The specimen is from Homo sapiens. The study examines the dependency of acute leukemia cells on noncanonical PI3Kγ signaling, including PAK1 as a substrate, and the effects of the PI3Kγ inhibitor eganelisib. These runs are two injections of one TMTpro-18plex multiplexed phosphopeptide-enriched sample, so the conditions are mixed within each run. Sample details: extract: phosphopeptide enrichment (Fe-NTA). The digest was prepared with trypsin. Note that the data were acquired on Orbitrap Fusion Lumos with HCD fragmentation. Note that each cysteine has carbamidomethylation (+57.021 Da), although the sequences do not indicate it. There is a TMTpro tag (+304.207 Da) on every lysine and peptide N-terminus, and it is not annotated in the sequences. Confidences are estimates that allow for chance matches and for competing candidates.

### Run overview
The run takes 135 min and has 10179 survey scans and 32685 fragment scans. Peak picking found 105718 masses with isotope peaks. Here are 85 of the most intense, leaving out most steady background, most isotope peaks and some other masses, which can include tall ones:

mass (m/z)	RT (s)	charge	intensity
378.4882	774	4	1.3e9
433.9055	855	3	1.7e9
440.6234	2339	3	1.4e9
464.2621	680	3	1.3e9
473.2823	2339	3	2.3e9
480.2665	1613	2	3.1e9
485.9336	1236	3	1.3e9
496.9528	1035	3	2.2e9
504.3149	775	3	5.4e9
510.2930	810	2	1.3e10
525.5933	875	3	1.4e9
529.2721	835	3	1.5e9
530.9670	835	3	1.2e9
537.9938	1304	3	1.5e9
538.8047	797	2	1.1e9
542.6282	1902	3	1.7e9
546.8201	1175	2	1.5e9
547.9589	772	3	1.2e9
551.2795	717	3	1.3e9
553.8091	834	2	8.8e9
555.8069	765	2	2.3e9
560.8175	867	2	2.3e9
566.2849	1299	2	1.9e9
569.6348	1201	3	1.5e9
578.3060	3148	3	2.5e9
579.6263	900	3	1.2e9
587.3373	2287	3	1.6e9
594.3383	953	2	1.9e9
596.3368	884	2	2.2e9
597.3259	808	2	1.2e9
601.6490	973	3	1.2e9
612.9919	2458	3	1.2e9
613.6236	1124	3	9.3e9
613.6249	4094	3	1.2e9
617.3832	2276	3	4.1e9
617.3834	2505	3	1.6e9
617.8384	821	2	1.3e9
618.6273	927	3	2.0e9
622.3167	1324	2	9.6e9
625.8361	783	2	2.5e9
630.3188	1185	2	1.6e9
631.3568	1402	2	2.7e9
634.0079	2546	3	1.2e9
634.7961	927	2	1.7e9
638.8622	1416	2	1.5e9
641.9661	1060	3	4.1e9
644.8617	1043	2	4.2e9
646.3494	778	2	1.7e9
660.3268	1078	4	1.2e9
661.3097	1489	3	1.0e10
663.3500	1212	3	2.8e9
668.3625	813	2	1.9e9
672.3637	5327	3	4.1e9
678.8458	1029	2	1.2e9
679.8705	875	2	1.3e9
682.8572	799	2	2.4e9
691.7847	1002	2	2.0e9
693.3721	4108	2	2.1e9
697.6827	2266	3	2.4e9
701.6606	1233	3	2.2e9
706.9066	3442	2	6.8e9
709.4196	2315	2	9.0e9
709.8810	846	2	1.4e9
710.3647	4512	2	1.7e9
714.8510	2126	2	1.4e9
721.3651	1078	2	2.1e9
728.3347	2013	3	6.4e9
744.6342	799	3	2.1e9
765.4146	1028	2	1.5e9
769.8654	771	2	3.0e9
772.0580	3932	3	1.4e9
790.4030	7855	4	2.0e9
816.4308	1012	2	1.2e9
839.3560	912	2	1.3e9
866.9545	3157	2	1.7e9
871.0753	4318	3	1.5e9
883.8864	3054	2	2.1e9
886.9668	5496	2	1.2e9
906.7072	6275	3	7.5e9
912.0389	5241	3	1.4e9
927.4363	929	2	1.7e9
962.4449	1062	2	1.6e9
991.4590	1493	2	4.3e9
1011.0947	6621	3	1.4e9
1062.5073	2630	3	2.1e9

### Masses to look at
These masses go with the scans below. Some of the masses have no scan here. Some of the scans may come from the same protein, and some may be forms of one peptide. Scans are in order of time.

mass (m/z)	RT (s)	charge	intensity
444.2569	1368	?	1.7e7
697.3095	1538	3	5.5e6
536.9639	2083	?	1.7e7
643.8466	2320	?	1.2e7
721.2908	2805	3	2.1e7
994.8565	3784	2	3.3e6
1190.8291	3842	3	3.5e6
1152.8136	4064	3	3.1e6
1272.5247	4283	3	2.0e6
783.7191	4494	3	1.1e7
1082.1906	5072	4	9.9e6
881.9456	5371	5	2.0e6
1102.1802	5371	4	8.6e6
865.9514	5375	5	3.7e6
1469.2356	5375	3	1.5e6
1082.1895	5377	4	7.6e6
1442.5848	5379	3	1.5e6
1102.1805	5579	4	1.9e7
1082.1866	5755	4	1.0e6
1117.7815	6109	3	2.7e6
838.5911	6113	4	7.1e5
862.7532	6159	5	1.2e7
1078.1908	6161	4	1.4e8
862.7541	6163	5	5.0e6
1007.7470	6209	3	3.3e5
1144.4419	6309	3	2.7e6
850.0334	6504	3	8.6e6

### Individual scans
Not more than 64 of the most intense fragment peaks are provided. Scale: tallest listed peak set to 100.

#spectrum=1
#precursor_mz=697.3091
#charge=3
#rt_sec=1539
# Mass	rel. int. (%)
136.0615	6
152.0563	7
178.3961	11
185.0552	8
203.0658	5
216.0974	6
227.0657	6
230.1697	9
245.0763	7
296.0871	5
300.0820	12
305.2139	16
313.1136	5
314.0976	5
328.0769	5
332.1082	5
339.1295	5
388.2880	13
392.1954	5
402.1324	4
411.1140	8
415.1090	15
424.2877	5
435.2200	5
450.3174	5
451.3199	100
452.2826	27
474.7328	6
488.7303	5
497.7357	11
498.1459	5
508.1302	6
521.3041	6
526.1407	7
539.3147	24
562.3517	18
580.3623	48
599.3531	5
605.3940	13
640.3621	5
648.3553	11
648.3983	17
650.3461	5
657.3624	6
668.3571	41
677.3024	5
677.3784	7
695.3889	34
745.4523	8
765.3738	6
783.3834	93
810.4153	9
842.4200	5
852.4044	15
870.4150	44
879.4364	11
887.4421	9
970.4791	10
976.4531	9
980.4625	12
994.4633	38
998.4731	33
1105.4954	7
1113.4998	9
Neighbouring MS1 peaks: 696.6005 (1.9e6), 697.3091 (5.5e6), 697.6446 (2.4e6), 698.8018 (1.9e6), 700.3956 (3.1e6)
Annotated peaks:
451.32: y1+
580.36: y2+
695.39: y3+
810.42: y4+
452.28: b1+
539.31: b2+
668.36: b3+
783.38: b4+
870.42: b5+
998.47: b6+
1113.50: b7+
562.35: y2-H2O+
677.38: y3-H2O+
879.44: y5-H3PO4+
994.46: y6-H3PO4+
497.74: y6-H3PO4++
521.30: b2-H2O+
650.35: b3-H2O+
765.37: b4-H2O+
852.40: b5-H2O+
980.46: b6-H2O+
424.29: a1+
640.36: a3+
842.42: a5+
970.48: a6+
185.06: internal DS-H2O
203.07: internal DS
216.10: internal SQ
227.07: internal ED-H2O
245.08: internal ED
314.10: internal SED-H2O
332.11: internal SED
305.21: whole tag
Match: FSEDSQDS[Phospho]DDEK, firm
Source protein: a variant or close relative of Prostaglandin E synthase 3 (PTGES3, Q15185)

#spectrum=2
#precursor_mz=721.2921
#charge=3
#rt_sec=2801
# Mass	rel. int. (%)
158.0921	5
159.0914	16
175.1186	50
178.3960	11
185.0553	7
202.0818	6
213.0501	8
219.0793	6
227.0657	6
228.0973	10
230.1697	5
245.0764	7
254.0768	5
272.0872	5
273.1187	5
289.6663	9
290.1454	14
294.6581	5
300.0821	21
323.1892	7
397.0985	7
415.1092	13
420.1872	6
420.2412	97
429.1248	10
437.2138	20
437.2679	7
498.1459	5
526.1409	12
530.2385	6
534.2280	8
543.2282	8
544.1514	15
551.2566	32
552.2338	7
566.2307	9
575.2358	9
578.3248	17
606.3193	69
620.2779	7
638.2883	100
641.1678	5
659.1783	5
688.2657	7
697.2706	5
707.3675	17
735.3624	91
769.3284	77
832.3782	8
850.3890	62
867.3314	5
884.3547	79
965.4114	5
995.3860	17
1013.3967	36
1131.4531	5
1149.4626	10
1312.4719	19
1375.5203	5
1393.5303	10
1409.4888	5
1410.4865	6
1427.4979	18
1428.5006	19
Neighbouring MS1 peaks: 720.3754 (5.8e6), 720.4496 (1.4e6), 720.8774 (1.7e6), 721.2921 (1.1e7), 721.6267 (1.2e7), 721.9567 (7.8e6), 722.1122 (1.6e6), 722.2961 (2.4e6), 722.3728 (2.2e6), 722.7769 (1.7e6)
Annotated peaks:
175.12: y1+
290.15: y2+
437.21: y3+
551.26: y4+
638.29: y5+
769.33: y6+
884.35: y7+
1013.40: y8+
1312.47: y11+
1427.50: y12+
420.24: b1+
606.32: b2+
735.36: b3+
850.39: b4+
965.41: b5+
1149.46: b7+
1393.53: b9+
158.09: y1-NH3+
273.12: y2-NH3+
420.19: y3-NH3+
534.23: y4-NH3+
620.28: y5-H2O+
867.33: y7-NH3+
995.39: y8-H2O+
1409.49: y12-H2O+
832.38: b4-H2O+
1131.45: b7-H2O+
1375.52: b9-H2O+
578.32: a2+
707.37: a3+
185.06: internal DS[Dehydrated]
202.08: internal SN
219.08: internal MS
227.07: internal ED-H2O
245.08: internal ED
300.08: internal DDS[Dehydrated]
415.11: internal DDS[Dehydrated]D
429.12: internal EDDS[Dehydrated]
159.09: imm. W
1410.49: y12-H2O+ isotope
1428.50: y12+ isotope
Match: DWEDDS[Dehydrated]DEDMSNFDR, good
Source protein: Prostaglandin E synthase 3 (PTGES3, Q15185)

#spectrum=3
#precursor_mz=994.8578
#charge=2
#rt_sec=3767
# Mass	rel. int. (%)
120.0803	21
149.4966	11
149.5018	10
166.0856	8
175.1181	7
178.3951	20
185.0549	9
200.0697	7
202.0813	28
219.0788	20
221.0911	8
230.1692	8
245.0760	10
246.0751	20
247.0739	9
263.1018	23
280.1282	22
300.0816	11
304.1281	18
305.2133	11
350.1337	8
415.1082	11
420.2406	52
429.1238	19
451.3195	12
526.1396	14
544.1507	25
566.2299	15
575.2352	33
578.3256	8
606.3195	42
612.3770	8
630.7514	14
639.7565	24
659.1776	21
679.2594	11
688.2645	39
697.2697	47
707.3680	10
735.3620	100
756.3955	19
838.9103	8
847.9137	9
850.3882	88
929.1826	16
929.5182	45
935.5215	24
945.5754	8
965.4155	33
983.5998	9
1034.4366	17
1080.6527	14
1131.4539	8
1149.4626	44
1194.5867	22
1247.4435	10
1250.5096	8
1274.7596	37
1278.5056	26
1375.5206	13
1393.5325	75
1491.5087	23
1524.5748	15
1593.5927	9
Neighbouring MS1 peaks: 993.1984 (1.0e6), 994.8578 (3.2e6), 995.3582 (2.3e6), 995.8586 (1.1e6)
Against scan 2, this peptide measures about 173.15 Da lighter. Shared peaks include scan 2's b1+, b2+, b3+, b4+ and b5+.
Annotated peaks:
166.09: y1+
280.13: y2+
420.24: b1+
606.32: b2+
735.36: b3+
850.39: b4+
965.42: b5+
1247.44: b7+
1491.51: b9+
263.10: y2-NH3+
350.13: y3-NH3+
1034.44: b6-H3PO4+
1149.46: b7-H3PO4+
1278.51: b8-H3PO4+
1393.53: b9-H3PO4+
1524.57: b10-H3PO4+
578.33: a2+
707.37: a3+
202.08: internal SN
219.08: internal MS
245.08: internal ED
247.07: internal DM
120.08: imm. F
305.21: whole tag
Match: DWEDDS[Phospho]DEDMSNF, firm
Source protein: Prostaglandin E synthase 3 (PTGES3, Q15185)

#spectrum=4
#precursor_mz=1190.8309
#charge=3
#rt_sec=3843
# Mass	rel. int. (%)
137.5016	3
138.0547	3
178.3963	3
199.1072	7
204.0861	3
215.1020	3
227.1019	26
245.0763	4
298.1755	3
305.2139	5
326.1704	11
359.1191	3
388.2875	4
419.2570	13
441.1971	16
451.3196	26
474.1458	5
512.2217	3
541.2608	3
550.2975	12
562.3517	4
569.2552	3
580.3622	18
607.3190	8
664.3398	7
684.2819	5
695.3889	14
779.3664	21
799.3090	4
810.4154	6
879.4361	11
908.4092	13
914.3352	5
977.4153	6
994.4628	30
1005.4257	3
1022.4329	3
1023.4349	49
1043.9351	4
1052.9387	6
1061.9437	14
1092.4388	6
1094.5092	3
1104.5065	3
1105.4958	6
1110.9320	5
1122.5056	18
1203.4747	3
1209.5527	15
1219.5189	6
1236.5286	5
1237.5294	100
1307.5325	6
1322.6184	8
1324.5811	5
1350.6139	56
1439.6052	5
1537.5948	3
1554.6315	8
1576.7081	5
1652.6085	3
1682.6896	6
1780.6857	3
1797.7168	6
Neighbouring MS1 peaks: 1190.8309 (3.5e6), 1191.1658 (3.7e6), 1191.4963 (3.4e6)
Annotated peaks:
451.32: y1+
580.36: y2+
695.39: y3+
810.42: y4+
977.42: y5+
1092.44: y6+
1307.53: y8+
1537.59: y10+
1652.61: y11+
1110.93: y17++
419.26: b1+
550.30: b2+
607.32: b3+
664.34: b4+
779.37: b5+
908.41: b6+
1023.43: b7+
1122.51: b8+
1237.53: b9+
1350.61: b10+
1576.71: b12+
562.35: y2-H2O+
879.44: y5-H3PO4+
994.46: y6-H3PO4+
1203.47: y7-NH3+
1209.55: y8-H3PO4+
1324.58: y9-H3PO4+
1439.61: y10-H3PO4+
1554.63: y11-H3PO4+
1682.69: y13-H3PO4+
1797.72: y14-H3PO4+
1061.94: y17-H3PO4++
1005.43: b7-H2O+
1219.52: b9-H2O+
1094.51: a8+
1322.62: a10+
199.11: internal PE-CO
215.10: internal DV
227.10: internal PE
245.08: internal DE
326.17: internal DLP
359.12: internal GGDE
441.20: internal PEVD
569.26: internal PEVDGA
305.21: whole tag
Match: NMGGDEDVDLPEVDGADDDSQDS[Phospho]DDEK, firm
Source protein: Prostaglandin E synthase 3 (PTGES3, Q15185)

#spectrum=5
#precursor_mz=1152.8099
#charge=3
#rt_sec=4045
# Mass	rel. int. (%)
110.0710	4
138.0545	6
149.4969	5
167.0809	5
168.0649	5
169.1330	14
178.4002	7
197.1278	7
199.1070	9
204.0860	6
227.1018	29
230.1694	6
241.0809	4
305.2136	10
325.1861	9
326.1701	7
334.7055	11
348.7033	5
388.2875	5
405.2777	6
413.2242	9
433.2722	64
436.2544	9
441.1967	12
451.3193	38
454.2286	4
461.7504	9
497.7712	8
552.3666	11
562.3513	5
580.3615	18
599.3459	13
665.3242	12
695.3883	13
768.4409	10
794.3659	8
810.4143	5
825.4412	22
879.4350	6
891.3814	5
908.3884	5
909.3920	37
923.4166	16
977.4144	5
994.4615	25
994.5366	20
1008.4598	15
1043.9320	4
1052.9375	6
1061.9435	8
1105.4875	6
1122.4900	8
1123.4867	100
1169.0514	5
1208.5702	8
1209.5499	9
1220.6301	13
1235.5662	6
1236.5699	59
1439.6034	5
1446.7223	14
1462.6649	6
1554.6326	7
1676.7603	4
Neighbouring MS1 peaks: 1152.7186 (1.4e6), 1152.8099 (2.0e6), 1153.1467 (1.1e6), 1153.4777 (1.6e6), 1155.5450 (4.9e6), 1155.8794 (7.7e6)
Against scan 4, the neutral mass is about 114.06 Da lighter. The peaks in common include that scan's y1+, y2+, y3+, y4+ and y5+. Shifted by that mass: scan 4's b7+ to 909.39 (b6+ here), b8+ to 1008.46 (b7+ here), b9+ to 1123.49 (b8+ here), b10+ to 1236.57 (b9+ here), b12+ to 1462.66 (b11+ here).
Annotated peaks:
451.32: y1+
580.36: y2+
695.39: y3+
810.41: y4+
977.41: y5+
436.25: b1+
665.32: b4+
794.37: b5+
909.39: b6+
1008.46: b7+
1123.49: b8+
1236.57: b9+
1462.66: b11+
1676.76: b13+
562.35: y2-H2O+
879.44: y5-H3PO4+
994.46: y6-H3PO4+
1209.55: y8-H3PO4+
1439.60: y10-H3PO4+
1554.63: y11-H3PO4+
1061.94: y17-H3PO4++
891.38: b6-H2O+
1208.57: a9+
199.11: internal PE-CO
227.10: internal PE
326.17: internal DLP
441.20: internal PEVD
305.21: whole tag
Match: MGGDEDVDLPEVDGADDDSQDS[Phospho]DDEK, firm
Source protein: Prostaglandin E synthase 3 (PTGES3, Q15185)

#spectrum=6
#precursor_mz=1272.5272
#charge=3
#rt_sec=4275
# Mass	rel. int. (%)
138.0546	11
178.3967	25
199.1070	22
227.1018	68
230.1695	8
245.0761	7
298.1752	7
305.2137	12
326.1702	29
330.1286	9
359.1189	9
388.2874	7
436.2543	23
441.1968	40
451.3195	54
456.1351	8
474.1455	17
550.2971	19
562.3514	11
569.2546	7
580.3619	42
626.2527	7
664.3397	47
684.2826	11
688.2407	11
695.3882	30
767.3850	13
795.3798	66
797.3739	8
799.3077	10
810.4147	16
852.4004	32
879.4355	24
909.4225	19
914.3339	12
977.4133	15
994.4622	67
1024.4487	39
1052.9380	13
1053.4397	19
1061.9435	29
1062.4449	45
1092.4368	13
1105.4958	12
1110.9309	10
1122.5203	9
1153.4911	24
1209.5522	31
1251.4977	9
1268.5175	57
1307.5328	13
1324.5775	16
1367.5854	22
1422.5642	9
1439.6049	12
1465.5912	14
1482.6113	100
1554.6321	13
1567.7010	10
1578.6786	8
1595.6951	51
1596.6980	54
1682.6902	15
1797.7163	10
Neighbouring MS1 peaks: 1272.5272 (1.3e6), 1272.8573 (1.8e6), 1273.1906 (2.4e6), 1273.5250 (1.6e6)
Relative to scan 4, the neutral mass is about 245.09 Da heavier. Shared peaks include scan 4's y1+, y2+, y3+, y4+, y5+, y6+, y8+ and y17++. Moved by the same mass: that scan's b1+ to 664.34 (b3+ here), b2+ to 795.38 (b4+ here), b3+ to 852.40 (b5+ here), b4+ to 909.42 (b6+ here), b5+ to 1024.45 (b7+ here).
Annotated peaks:
451.32: y1+
580.36: y2+
695.39: y3+
810.41: y4+
977.41: y5+
1092.44: y6+
1307.53: y8+
1422.56: y9+
1110.93: y17++
436.25: b1+
550.30: b2+
664.34: b3+
795.38: b4+
852.40: b5+
909.42: b6+
1024.45: b7+
1153.49: b8+
1268.52: b9+
1367.59: b10+
1482.61: b11+
1595.70: b12+
562.35: y2-H2O+
879.44: y5-H3PO4+
994.46: y6-H3PO4+
1122.52: y7-H3PO4+
1209.55: y8-H3PO4+
1324.58: y9-H3PO4+
1439.60: y10-H3PO4+
1554.63: y11-H3PO4+
1682.69: y13-H3PO4+
1797.72: y14-H3PO4+
1061.94: y17-H3PO4++
1251.50: b9-NH3+
1465.59: b11-NH3+
1578.68: b12-NH3+
767.39: a4+
1567.70: a12+
199.11: internal PE-CO
227.10: internal PE
245.08: internal DE
326.17: internal DLP
330.13: internal DVD
359.12: internal GGDE
441.20: internal PEVD
569.25: internal PEVDGA
305.21: whole tag
1062.44: y17-H3PO4++ isotope
1596.70: b12+ isotope
Match: MNNMGGDEDVDLPEVDGADDDSQDS[Phospho]DDEK, firm
Source protein: Prostaglandin E synthase 3 (PTGES3, Q15185)

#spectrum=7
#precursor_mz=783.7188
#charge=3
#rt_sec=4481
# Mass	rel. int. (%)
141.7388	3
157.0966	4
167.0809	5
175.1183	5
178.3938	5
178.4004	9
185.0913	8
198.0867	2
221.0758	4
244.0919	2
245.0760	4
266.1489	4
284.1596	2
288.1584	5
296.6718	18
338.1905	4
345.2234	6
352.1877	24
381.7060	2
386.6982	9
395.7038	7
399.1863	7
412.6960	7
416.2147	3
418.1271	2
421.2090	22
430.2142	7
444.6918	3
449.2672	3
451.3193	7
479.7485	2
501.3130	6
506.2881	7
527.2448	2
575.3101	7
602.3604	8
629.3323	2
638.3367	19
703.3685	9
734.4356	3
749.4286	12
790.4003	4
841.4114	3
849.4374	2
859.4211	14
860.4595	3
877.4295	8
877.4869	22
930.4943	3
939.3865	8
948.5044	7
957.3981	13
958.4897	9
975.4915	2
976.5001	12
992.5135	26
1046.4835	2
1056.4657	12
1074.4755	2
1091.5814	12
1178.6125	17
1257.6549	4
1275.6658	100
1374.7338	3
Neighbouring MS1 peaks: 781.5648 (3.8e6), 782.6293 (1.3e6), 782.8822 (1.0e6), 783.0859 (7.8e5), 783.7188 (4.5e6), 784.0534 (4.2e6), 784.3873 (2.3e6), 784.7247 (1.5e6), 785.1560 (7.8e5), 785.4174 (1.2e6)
Annotated peaks:
175.12: y1+
345.22: y3+
501.31: y5+
602.36: y6+
749.43: y7+
877.49: y8+
992.51: y9+
1091.58: y10+
1178.61: y11+
1275.67: y12+
638.34: y12++
1374.73: y13+
449.27: b2+
506.29: b3+
1074.48: b8+
860.46: y8-NH3+
975.49: y9-NH3+
1257.65: y12-H2O+
629.33: y12-H2O++
575.31: b4-H3PO4+
703.37: b5-H3PO4+
790.40: b6-H3PO4+
877.43: b7-H3PO4+
957.40: b7-H2O+
976.50: b8-H3PO4+
1056.47: b8-H2O+
1046.48: a8+
157.10: internal GV
167.08: internal PS-H2O
185.09: internal PS
244.09: internal DQ
266.15: internal SVP-H2O
284.16: internal SVP
399.19: internal PSVD
527.24: internal PSVDQ
Match: GSGS[Phospho]QSSVPSVDQFTGVGIR, firm
Source protein: Structural maintenance of chromosomes protein 3 (SMC3, Q9UQE7)

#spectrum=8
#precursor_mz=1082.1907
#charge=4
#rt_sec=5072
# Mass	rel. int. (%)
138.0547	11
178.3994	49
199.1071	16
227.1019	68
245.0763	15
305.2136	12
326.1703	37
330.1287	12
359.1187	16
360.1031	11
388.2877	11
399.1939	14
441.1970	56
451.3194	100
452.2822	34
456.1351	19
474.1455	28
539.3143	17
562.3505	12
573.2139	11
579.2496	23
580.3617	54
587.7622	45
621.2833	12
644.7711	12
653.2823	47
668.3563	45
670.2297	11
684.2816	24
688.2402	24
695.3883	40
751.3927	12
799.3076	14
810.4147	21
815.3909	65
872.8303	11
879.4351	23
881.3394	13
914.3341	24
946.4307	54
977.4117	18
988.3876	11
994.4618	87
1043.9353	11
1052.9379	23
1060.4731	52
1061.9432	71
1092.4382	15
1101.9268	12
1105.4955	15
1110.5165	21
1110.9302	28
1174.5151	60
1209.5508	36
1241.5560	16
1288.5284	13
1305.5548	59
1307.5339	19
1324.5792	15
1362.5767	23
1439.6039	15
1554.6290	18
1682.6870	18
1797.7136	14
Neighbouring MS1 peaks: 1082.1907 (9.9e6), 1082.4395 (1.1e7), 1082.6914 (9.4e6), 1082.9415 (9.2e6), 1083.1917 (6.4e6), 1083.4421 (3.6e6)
Compared with scan 6, this peptide measures about 510.17 Da heavier. Recurring here: that scan's y1+, y2+, y3+, y4+, y5+, y6+, y8+ and y17++. Shifted by that mass: that scan's b1+ to 946.43 (b5+ here), b2+ to 1060.47 (b6+ here), b3+ to 1174.52 (b7+ here), b4+ to 1305.55 (b8+ here), b5+ to 1362.58 (b9+ here).
Annotated peaks:
451.32: y1+
580.36: y2+
695.39: y3+
810.41: y4+
977.41: y5+
1092.44: y6+
1307.53: y8+
1110.93: y17++
452.28: b1+
539.31: b2+
668.36: b3+
815.39: b4+
946.43: b5+
1060.47: b6+
1174.52: b7+
1305.55: b8+
1362.58: b9+
562.35: y2-H2O+
879.44: y5-H3PO4+
994.46: y6-H3PO4+
1209.55: y8-H3PO4+
1324.58: y9-H3PO4+
1439.60: y10-H3PO4+
1554.63: y11-H3PO4+
1682.69: y13-H3PO4+
1797.71: y14-H3PO4+
1061.94: y17-H3PO4++
1101.93: y17-H2O++
751.39: b4-CH4SO+
1110.52: b7-CH4SO+
1241.56: b8-CH4SO+
1288.53: b8-NH3+
199.11: internal PE-CO
227.10: internal PE
245.08: internal DE
326.17: internal DLP
330.13: internal DVD
359.12: internal GGDE
360.10: internal DED
441.20: internal PEVD
305.21: whole tag
Match: FSEM[Oxidation]MNNMGGDEDVDLPEVDGADDDSQDS[Phospho]DDEK, firm
Source protein: Prostaglandin E synthase 3 (PTGES3, Q15185)

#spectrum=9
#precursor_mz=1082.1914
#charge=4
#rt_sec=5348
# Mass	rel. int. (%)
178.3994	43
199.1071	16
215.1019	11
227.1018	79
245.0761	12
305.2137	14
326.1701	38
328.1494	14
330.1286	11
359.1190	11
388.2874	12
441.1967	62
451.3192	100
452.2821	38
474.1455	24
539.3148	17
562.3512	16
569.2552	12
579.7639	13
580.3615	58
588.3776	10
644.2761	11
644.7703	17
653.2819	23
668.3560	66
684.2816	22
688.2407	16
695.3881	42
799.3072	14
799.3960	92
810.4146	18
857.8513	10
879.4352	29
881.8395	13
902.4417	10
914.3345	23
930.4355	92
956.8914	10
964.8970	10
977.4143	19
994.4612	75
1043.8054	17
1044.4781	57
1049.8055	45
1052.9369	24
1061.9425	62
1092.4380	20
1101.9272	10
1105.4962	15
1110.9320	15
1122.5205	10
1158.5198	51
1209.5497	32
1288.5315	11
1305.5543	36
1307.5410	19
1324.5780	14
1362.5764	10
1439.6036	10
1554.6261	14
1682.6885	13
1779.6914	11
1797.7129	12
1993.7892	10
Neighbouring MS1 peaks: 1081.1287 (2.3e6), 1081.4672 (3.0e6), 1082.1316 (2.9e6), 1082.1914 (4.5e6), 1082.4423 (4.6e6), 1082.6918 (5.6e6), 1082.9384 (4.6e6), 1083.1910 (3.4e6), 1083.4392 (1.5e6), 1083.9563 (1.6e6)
Same precursor as scan 8, but 5 min later. A modification may sit on another residue here, which would move the fragments between the two sites. Shared peaks include scan 8's y1+, y2+, y3+, y4+, y5+, y6+, y8+ and y17++.
Annotated peaks:
451.32: y1+
580.36: y2+
695.39: y3+
810.41: y4+
977.41: y5+
1092.44: y6+
1307.54: y8+
1110.93: y17++
452.28: b1+
539.31: b2+
668.36: b3+
799.40: b4+
930.44: b5+
1044.48: b6+
1158.52: b7+
1305.55: b8+
1362.58: b9+
562.35: y2-H2O+
879.44: y5-H3PO4+
994.46: y6-H3PO4+
1122.52: y7-H3PO4+
1209.55: y8-H3PO4+
1324.58: y9-H3PO4+
1439.60: y10-H3PO4+
1554.63: y11-H3PO4+
1682.69: y13-H3PO4+
881.84: y13-H2O++
1797.71: y14-H3PO4+
1061.94: y17-H3PO4++
1101.93: y17-H2O++
1288.53: b8-NH3+
902.44: a5+
199.11: internal PE-CO
215.10: internal DV
227.10: internal PE
245.08: internal DE
326.17: internal DLP
330.13: internal DVD
359.12: internal GGDE
441.20: internal PEVD
569.26: internal PEVDGA
305.21: whole tag
Match: FSEMMNNM[Oxidation]GGDEDVDLPEVDGADDDSQDS[Phospho]DDEK, firm
Source protein: Prostaglandin E synthase 3 (PTGES3, Q15185)

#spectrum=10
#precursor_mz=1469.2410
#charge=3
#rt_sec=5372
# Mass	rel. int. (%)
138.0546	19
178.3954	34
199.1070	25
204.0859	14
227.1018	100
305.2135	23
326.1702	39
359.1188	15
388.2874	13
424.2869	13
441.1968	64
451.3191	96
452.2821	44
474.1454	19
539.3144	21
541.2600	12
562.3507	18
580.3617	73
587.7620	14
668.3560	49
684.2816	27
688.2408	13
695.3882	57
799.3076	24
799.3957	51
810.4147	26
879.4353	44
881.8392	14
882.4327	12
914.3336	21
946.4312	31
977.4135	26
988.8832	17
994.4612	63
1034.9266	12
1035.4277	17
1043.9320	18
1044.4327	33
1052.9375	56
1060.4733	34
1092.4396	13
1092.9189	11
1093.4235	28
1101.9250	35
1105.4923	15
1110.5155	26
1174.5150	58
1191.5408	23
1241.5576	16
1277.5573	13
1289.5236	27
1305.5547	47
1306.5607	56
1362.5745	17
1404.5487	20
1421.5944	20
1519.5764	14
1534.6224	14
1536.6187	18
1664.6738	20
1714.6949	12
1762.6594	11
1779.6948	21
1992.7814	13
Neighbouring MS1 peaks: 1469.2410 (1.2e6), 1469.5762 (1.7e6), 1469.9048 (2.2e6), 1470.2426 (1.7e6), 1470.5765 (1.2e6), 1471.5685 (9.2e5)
Relative to scan 9, the neutral mass is about 79.96 Da heavier. Recurring here: that scan's b8+, b9+, y1+, y2+, y3+, y4+, y5+ and y6+.
Annotated peaks:
451.32: y1+
580.36: y2+
695.39: y3+
810.41: y4+
977.41: y5+
1092.44: y6+
452.28: b1+
539.31: b2+
668.36: b3+
799.40: b4+
946.43: b5+
1060.47: b6+
1174.52: b7+
1305.55: b8+
1362.57: b9+
1534.62: b11+
1992.78: b15+
562.35: y2-H2O+
879.44: y5-H3PO4+
994.46: y6-H3PO4+
1289.52: y8-H3PO4+
1404.55: y9-H3PO4+
1519.58: y10-H3PO4+
1762.66: y13-H3PO4+
881.84: y13-H3PO4++
988.88: y15-H3PO4++
1101.93: y17-H3PO4++
882.43: b5-CH4SO+
1110.52: b7-CH4SO+
1241.56: b8-CH4SO+
1714.69: b13-CH4SO+
424.29: a1+
1277.56: a8+
199.11: internal PE-CO
227.10: internal PE
326.17: internal DLP
359.12: internal GGDE
441.20: internal PEVD
305.21: whole tag
1306.56: b8+ isotope
Match: FSEMM[Oxidation]NNMGGDEDVDLPEVDGADDDS[Phospho]QDS[Phospho]DDEK, firm
Source protein: Prostaglandin E synthase 3 (PTGES3, Q15185)

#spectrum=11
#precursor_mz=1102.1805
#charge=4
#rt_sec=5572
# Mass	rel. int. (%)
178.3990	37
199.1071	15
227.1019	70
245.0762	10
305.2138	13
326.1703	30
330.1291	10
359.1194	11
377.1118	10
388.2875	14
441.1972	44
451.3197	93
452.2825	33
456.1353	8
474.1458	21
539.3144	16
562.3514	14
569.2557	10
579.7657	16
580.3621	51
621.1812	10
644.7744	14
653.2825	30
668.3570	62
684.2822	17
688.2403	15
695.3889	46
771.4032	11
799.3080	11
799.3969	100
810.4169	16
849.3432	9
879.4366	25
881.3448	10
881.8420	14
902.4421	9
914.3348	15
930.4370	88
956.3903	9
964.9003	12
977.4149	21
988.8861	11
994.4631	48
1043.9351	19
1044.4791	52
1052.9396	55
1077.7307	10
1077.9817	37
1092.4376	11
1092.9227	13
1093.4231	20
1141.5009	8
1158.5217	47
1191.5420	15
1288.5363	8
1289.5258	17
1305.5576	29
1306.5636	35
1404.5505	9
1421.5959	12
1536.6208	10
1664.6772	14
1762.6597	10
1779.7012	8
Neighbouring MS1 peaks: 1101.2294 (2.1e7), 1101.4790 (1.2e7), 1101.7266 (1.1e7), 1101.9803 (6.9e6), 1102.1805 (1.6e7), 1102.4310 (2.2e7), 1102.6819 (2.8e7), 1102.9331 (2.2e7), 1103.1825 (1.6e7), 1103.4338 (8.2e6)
The same neutral mass as scan 10, in a different charge state, but 3 min later. A modification may sit on another residue here, which would move the fragments between the two sites. Shared peaks include that scan's b4+, b8+, y1+, y2+, y3+, y4+, y5+ and y6+.
Annotated peaks:
451.32: y1+
580.36: y2+
695.39: y3+
810.42: y4+
977.41: y5+
1092.44: y6+
452.28: b1+
539.31: b2+
668.36: b3+
799.40: b4+
930.44: b5+
1044.48: b6+
1158.52: b7+
1305.56: b8+
562.35: y2-H2O+
879.44: y5-H3PO4+
994.46: y6-H3PO4+
1289.53: y8-H3PO4+
1404.55: y9-H3PO4+
1762.66: y13-H3PO4+
881.84: y13-H3PO4++
988.89: y15-H3PO4++
1141.50: b7-NH3+
1288.54: b8-NH3+
771.40: a4+
902.44: a5+
199.11: internal PE-CO
227.10: internal PE
245.08: internal DE
326.17: internal DLP
330.13: internal DVD
359.12: internal GGDE
377.11: internal M[Oxidation]GGD
441.20: internal PEVD
569.26: internal PEVDGA
305.21: whole tag
1306.56: b8+ isotope
Match: FSEMMNNM[Oxidation]GGDEDVDLPEVDGADDDS[Phospho]QDS[Phospho]DDEK, firm
Source protein: Prostaglandin E synthase 3 (PTGES3, Q15185)

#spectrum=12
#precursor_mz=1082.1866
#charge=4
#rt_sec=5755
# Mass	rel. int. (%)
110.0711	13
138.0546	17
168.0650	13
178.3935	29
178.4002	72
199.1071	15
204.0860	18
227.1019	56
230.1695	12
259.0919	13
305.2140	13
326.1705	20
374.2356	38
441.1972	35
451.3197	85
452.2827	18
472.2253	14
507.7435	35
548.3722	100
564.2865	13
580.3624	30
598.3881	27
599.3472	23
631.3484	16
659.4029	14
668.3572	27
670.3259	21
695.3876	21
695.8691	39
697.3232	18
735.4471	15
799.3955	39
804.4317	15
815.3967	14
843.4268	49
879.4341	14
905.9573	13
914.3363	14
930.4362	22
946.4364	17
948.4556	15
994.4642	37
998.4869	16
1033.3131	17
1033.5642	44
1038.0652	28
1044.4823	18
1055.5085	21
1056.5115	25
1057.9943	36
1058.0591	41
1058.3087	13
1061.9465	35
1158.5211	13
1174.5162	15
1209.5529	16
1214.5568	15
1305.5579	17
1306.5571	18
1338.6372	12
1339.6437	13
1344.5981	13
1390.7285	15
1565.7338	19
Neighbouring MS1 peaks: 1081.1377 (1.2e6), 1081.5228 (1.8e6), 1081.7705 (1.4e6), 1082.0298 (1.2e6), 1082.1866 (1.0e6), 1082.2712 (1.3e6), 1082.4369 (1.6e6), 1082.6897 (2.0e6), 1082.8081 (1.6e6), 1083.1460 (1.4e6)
The same precursor as scan 8, but 11 min later. A modification may sit on another residue here, which would move the fragments between the two sites. Shared peaks include that scan's b1+, b3+, b8+, y1+, y2+ and y3+.
Annotated peaks:
451.32: y1+
580.36: y2+
695.39: y3+
452.28: b1+
668.36: b3+
799.40: b4+
930.44: b5+
1044.48: b6+
1158.52: b7+
1305.56: b8+
879.43: y5-H3PO4+
994.46: y6-H3PO4+
1209.55: y8-H3PO4+
1061.95: y17-H3PO4++
326.17: internal DLP
441.20: internal PEVD
305.21: whole tag
1306.56: b8+ isotope
Match: FSEMMNNM[Oxidation]GGDEDVDLPEVDGADDDSQDS[Phospho]DDEK, good
Source protein: Prostaglandin E synthase 3 (PTGES3, Q15185)

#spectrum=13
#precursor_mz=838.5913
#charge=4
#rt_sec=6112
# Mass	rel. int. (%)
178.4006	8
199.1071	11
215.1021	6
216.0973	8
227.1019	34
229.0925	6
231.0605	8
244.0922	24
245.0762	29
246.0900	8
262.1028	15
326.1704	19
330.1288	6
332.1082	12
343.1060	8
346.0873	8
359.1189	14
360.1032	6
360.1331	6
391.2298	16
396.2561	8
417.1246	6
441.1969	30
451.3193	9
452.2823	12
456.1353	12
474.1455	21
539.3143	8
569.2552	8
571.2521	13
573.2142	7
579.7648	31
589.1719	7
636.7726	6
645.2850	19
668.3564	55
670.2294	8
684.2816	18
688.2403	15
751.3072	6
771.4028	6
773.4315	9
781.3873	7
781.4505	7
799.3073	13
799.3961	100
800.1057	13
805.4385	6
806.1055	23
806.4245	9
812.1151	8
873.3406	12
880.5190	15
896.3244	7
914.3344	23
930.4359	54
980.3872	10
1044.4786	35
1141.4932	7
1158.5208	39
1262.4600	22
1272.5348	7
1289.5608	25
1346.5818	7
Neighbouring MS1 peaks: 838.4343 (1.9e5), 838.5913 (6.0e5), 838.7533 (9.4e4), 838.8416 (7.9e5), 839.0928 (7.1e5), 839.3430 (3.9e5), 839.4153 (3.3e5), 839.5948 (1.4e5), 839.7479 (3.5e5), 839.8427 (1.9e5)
Compared with scan 12, the neutral mass is about 974.38 Da lighter. The peaks in common include that scan's b1+, b3+, b4+, b5+, b6+ and b7+.
Annotated peaks:
262.10: y2+
1262.46: y12+
452.28: b1+
539.31: b2+
668.36: b3+
799.40: b4+
930.44: b5+
1044.48: b6+
1158.52: b7+
1289.56: b8+
1346.58: b9+
244.09: y2-H2O+
245.08: y2-NH3+
332.11: y3-NH3+
781.39: b4-H2O+
1141.49: b7-NH3+
1272.53: b8-NH3+
771.40: a4+
199.11: internal PE-CO
215.10: internal DV
216.10: internal SQ
227.10: internal PE
229.09: internal NN
231.06: internal DD
246.09: internal MN
326.17: internal DLP
330.13: internal DVD
346.09: internal DDD
359.12: internal GGDE
360.10: internal DED
360.13: internal MNN
417.12: internal GDED
441.20: internal PEVD
569.26: internal PEVDGA
Match: FSEMMNNMGGDEDVDLPEVDGADDDSQD, good
Source protein: Prostaglandin E synthase 3 (PTGES3, Q15185)

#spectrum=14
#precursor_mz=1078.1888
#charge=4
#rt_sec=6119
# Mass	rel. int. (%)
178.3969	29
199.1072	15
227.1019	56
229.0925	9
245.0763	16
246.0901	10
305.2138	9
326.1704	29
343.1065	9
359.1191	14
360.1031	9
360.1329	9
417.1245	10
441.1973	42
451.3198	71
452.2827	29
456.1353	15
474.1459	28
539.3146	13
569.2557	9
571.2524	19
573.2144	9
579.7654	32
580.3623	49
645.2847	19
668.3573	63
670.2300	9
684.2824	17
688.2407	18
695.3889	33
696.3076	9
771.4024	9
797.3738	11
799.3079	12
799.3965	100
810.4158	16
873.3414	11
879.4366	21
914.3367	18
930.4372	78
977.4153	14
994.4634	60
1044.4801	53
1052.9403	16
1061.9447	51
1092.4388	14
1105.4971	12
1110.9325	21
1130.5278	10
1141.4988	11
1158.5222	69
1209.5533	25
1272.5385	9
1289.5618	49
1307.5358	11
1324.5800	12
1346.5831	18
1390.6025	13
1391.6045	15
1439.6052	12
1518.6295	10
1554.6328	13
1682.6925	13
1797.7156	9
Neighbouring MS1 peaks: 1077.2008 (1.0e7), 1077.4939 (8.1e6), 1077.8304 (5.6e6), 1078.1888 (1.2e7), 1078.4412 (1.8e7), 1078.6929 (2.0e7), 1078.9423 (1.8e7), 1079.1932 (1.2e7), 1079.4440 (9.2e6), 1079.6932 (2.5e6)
Compared with scan 12, this peptide measures about 15.99 Da lighter. Recurring here: scan 12's b3+, b4+, b5+, b6+, b7+, y1+, y2+ and y3+. Moved by the same mass: scan 12's b8+ to 1289.56.
Annotated peaks:
451.32: y1+
580.36: y2+
695.39: y3+
810.42: y4+
977.42: y5+
1092.44: y6+
1307.54: y8+
1110.93: y17++
452.28: b1+
539.31: b2+
668.36: b3+
799.40: b4+
930.44: b5+
1044.48: b6+
1158.52: b7+
1289.56: b8+
1346.58: b9+
1518.63: b11+
879.44: y5-H3PO4+
994.46: y6-H3PO4+
1209.55: y8-H3PO4+
1324.58: y9-H3PO4+
1439.61: y10-H3PO4+
1554.63: y11-H3PO4+
1682.69: y13-H3PO4+
1797.72: y14-H3PO4+
1061.94: y17-H3PO4++
1141.50: b7-NH3+
1272.54: b8-NH3+
771.40: a4+
1130.53: a7+
199.11: internal PE-CO
227.10: internal PE
229.09: internal NN
245.08: internal DE
246.09: internal MN
326.17: internal DLP
359.12: internal GGDE
360.10: internal DED
360.13: internal MNN
417.12: internal GDED
441.20: internal PEVD
569.26: internal PEVDGA
305.21: whole tag
Match: FSEMMNNMGGDEDVDLPEVDGADDDSQDS[Phospho]DDEK, firm
Source protein: Prostaglandin E synthase 3 (PTGES3, Q15185)

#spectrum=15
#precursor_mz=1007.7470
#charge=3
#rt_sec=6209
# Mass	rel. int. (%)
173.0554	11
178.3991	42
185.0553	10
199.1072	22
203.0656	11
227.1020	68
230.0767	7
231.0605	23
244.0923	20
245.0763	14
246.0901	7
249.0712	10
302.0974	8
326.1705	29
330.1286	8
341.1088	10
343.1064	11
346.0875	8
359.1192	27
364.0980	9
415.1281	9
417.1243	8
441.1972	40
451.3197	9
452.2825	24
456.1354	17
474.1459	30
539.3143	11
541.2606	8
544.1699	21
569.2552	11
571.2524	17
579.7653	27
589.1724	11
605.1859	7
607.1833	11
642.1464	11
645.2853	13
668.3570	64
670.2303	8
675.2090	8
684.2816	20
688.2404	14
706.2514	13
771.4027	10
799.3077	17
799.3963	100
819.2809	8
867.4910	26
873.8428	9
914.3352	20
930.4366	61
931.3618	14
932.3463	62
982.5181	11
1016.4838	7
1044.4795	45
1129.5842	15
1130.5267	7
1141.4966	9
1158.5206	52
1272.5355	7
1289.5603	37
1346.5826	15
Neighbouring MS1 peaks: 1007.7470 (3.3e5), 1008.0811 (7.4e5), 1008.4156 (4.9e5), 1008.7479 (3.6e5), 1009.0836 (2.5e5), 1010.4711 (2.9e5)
Compared with scan 13, the neutral mass is about 330.12 Da lighter. Recurring here: that scan's b2+, b3+, b4+, b5+, b6+, b7+, b8+ and b9+. Shifted by that mass: scan 13's y12+ to 932.35 (y9+ here).
Annotated peaks:
249.07: y2+
364.10: y3+
607.18: y6+
706.25: y7+
932.35: y9+
452.28: b1+
539.31: b2+
668.36: b3+
799.40: b4+
930.44: b5+
1044.48: b6+
1158.52: b7+
1289.56: b8+
1346.58: b9+
231.06: y2-H2O+
346.09: y3-H2O+
417.12: y4-H2O+
474.15: y5-H2O+
589.17: y6-H2O+
688.24: y7-H2O+
914.34: y9-H2O+
1141.50: b7-NH3+
1272.54: b8-NH3+
771.40: a4+
1016.48: a6+
1130.53: a7+
173.06: internal GD
199.11: internal PE-CO
227.10: internal PE
230.08: internal GGD
244.09: internal DGA
245.08: internal DE
246.09: internal MN
302.10: internal GDE
326.17: internal DLP
330.13: internal DVD
359.12: internal GGDE
441.20: internal PEVD
569.26: internal PEVDGA
Match: FSEMMNNMGGDEDVDLPEVDGADDD, firm
Source protein: Prostaglandin E synthase 3 (PTGES3, Q15185)

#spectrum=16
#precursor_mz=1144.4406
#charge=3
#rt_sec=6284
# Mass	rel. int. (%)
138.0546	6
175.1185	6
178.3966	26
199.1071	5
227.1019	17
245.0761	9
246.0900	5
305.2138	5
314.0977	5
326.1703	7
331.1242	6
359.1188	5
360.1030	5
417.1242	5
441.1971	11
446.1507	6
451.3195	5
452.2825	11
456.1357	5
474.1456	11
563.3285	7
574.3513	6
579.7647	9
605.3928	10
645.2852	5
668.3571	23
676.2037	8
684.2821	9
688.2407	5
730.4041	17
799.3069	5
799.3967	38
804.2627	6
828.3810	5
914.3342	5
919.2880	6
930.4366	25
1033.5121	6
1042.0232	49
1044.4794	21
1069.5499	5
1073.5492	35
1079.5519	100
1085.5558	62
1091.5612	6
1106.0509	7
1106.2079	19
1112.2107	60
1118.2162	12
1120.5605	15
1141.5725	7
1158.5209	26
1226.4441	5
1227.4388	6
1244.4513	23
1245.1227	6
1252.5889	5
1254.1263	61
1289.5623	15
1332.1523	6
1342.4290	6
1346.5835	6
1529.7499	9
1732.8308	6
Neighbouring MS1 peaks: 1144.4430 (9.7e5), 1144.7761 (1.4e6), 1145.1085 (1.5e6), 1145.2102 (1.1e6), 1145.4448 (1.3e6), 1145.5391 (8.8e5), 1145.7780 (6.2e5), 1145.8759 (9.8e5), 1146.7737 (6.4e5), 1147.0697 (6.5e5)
Against scan 13, the neutral mass is about 79.96 Da heavier. Recurring here: that scan's b1+, b3+, b4+, b5+, b6+, b7+, b8+ and b9+. Shifted by that mass: that scan's y12+ to 1342.43.
Annotated peaks:
1342.43: y12+
452.28: b1+
668.36: b3+
799.40: b4+
930.44: b5+
1044.48: b6+
1158.52: b7+
1289.56: b8+
1346.58: b9+
245.08: y2-NH3+
331.12: y3-H3PO4+
446.15: y4-H3PO4+
676.20: y6-H3PO4+
804.26: y8-H3PO4+
919.29: y9-H3PO4+
1244.45: y12-H3PO4+
246.09: internal MGG
326.17: internal DLP
359.12: internal GGDE
360.10: internal DED
417.12: internal GDED
441.20: internal PEVD
305.21: whole tag
Match: FSEMMNNMGGDEDVDLPEVDGADDDS[Phospho]QD, firm
Source protein: Prostaglandin E synthase 3 (PTGES3, Q15185)

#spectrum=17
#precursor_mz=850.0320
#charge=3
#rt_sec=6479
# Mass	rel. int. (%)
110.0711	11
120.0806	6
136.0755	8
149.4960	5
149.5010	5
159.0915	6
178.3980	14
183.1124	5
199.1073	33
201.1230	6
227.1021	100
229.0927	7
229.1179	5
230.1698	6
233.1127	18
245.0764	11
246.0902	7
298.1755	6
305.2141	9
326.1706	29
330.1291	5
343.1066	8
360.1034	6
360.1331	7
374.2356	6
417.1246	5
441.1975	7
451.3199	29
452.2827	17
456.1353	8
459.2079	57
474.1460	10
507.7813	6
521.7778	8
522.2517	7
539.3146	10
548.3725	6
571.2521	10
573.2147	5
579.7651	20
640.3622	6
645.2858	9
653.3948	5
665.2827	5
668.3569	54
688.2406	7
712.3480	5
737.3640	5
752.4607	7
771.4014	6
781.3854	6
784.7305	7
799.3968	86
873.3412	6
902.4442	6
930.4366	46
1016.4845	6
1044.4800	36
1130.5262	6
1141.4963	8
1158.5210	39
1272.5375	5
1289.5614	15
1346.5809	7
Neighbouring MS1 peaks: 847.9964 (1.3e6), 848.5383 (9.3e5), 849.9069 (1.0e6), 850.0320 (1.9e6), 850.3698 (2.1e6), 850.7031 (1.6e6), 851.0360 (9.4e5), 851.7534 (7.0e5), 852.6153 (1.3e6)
Relative to scan 15, the neutral mass is about 473.14 Da lighter. The peaks in common include scan 15's b2+, b3+, b4+, b5+, b6+, b7+, b8+ and b9+. Shifted by that mass: scan 15's y7+ to 233.11 (y2+ here), y9+ to 459.21 (y4+ here).
Annotated peaks:
233.11: y2+
459.21: y4+
452.28: b1+
539.31: b2+
668.36: b3+
799.40: b4+
930.44: b5+
1044.48: b6+
1158.52: b7+
1289.56: b8+
1346.58: b9+
441.20: y4-H2O+
781.39: b4-H2O+
1141.50: b7-NH3+
1272.54: b8-NH3+
640.36: a3+
771.40: a4+
902.44: a5+
1016.48: a6+
1130.53: a7+
199.11: internal PE-CO
201.12: internal DL-CO
227.10: internal PE
229.09: internal NN
229.12: internal DL
245.08: internal DE
246.09: internal MN
326.17: internal DLP
330.13: internal DVD
360.10: internal DED
360.13: internal MNN
417.12: internal GDED
120.08: imm. F
305.21: whole tag
Match: FSEMMNNMGGDEDVDLPEVD, firm
Source protein: Prostaglandin E synthase 3 (PTGES3, Q15185)

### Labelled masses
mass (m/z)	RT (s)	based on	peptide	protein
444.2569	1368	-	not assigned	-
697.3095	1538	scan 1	FSEDSQDS[Phospho]DDEK	a variant or close relative of PTGES3
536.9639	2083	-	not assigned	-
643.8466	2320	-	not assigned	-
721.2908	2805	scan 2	DWEDDS[Dehydrated]DEDMSNFDR	PTGES3
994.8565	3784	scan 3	DWEDDS[Phospho]DEDMSNF	PTGES3
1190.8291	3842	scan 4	NMGGDEDVDLPEVDGADDDSQDS[Phospho]DDEK	PTGES3
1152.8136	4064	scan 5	MGGDEDVDLPEVDGADDDSQDS[Phospho]DDEK	PTGES3
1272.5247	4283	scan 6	MNNMGGDEDVDLPEVDGADDDSQDS[Phospho]DDEK	PTGES3
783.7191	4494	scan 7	GSGS[Phospho]QSSVPSVDQFTGVGIR	SMC3
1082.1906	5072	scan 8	FSEM[Oxidation]MNNMGGDEDVDLPEVDGADDDSQDS[Phospho]DDEK	PTGES3
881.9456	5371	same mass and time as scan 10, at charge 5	FSEMM[Oxidation]NNMGGDEDVDLPEVDGADDDS[Phospho]QDS[Phospho]DDEK	PTGES3
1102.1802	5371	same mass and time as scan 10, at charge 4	FSEMM[Oxidation]NNMGGDEDVDLPEVDGADDDS[Phospho]QDS[Phospho]DDEK	PTGES3
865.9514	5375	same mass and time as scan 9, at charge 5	FSEMMNNM[Oxidation]GGDEDVDLPEVDGADDDSQDS[Phospho]DDEK	PTGES3
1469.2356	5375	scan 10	FSEMM[Oxidation]NNMGGDEDVDLPEVDGADDDS[Phospho]QDS[Phospho]DDEK	PTGES3
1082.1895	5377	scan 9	FSEMMNNM[Oxidation]GGDEDVDLPEVDGADDDSQDS[Phospho]DDEK	PTGES3
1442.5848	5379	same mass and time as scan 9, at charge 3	FSEMMNNM[Oxidation]GGDEDVDLPEVDGADDDSQDS[Phospho]DDEK	PTGES3
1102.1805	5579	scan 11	FSEMMNNM[Oxidation]GGDEDVDLPEVDGADDDS[Phospho]QDS[Phospho]DDEK	PTGES3
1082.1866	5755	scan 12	FSEMMNNM[Oxidation]GGDEDVDLPEVDGADDDSQDS[Phospho]DDEK	PTGES3
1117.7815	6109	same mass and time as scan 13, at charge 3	FSEMMNNMGGDEDVDLPEVDGADDDSQD	PTGES3
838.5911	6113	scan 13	FSEMMNNMGGDEDVDLPEVDGADDDSQD	PTGES3
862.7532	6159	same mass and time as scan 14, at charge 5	FSEMMNNMGGDEDVDLPEVDGADDDSQDS[Phospho]DDEK	PTGES3
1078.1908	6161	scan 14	FSEMMNNMGGDEDVDLPEVDGADDDSQDS[Phospho]DDEK	PTGES3
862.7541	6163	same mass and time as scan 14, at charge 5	FSEMMNNMGGDEDVDLPEVDGADDDSQDS[Phospho]DDEK	PTGES3
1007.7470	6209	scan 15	FSEMMNNMGGDEDVDLPEVDGADDD	PTGES3
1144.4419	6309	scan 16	FSEMMNNMGGDEDVDLPEVDGADDDS[Phospho]QD	PTGES3
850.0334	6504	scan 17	FSEMMNNMGGDEDVDLPEVD	PTGES3

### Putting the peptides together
- Scans 1, 2, 3, 4, 5, 6, 8, 9, 10, 11, 12, 13, 14, 15, 16 and 17: 10 peptides of Prostaglandin E synthase 3 (PTGES3, Q15185) or of its close relatives.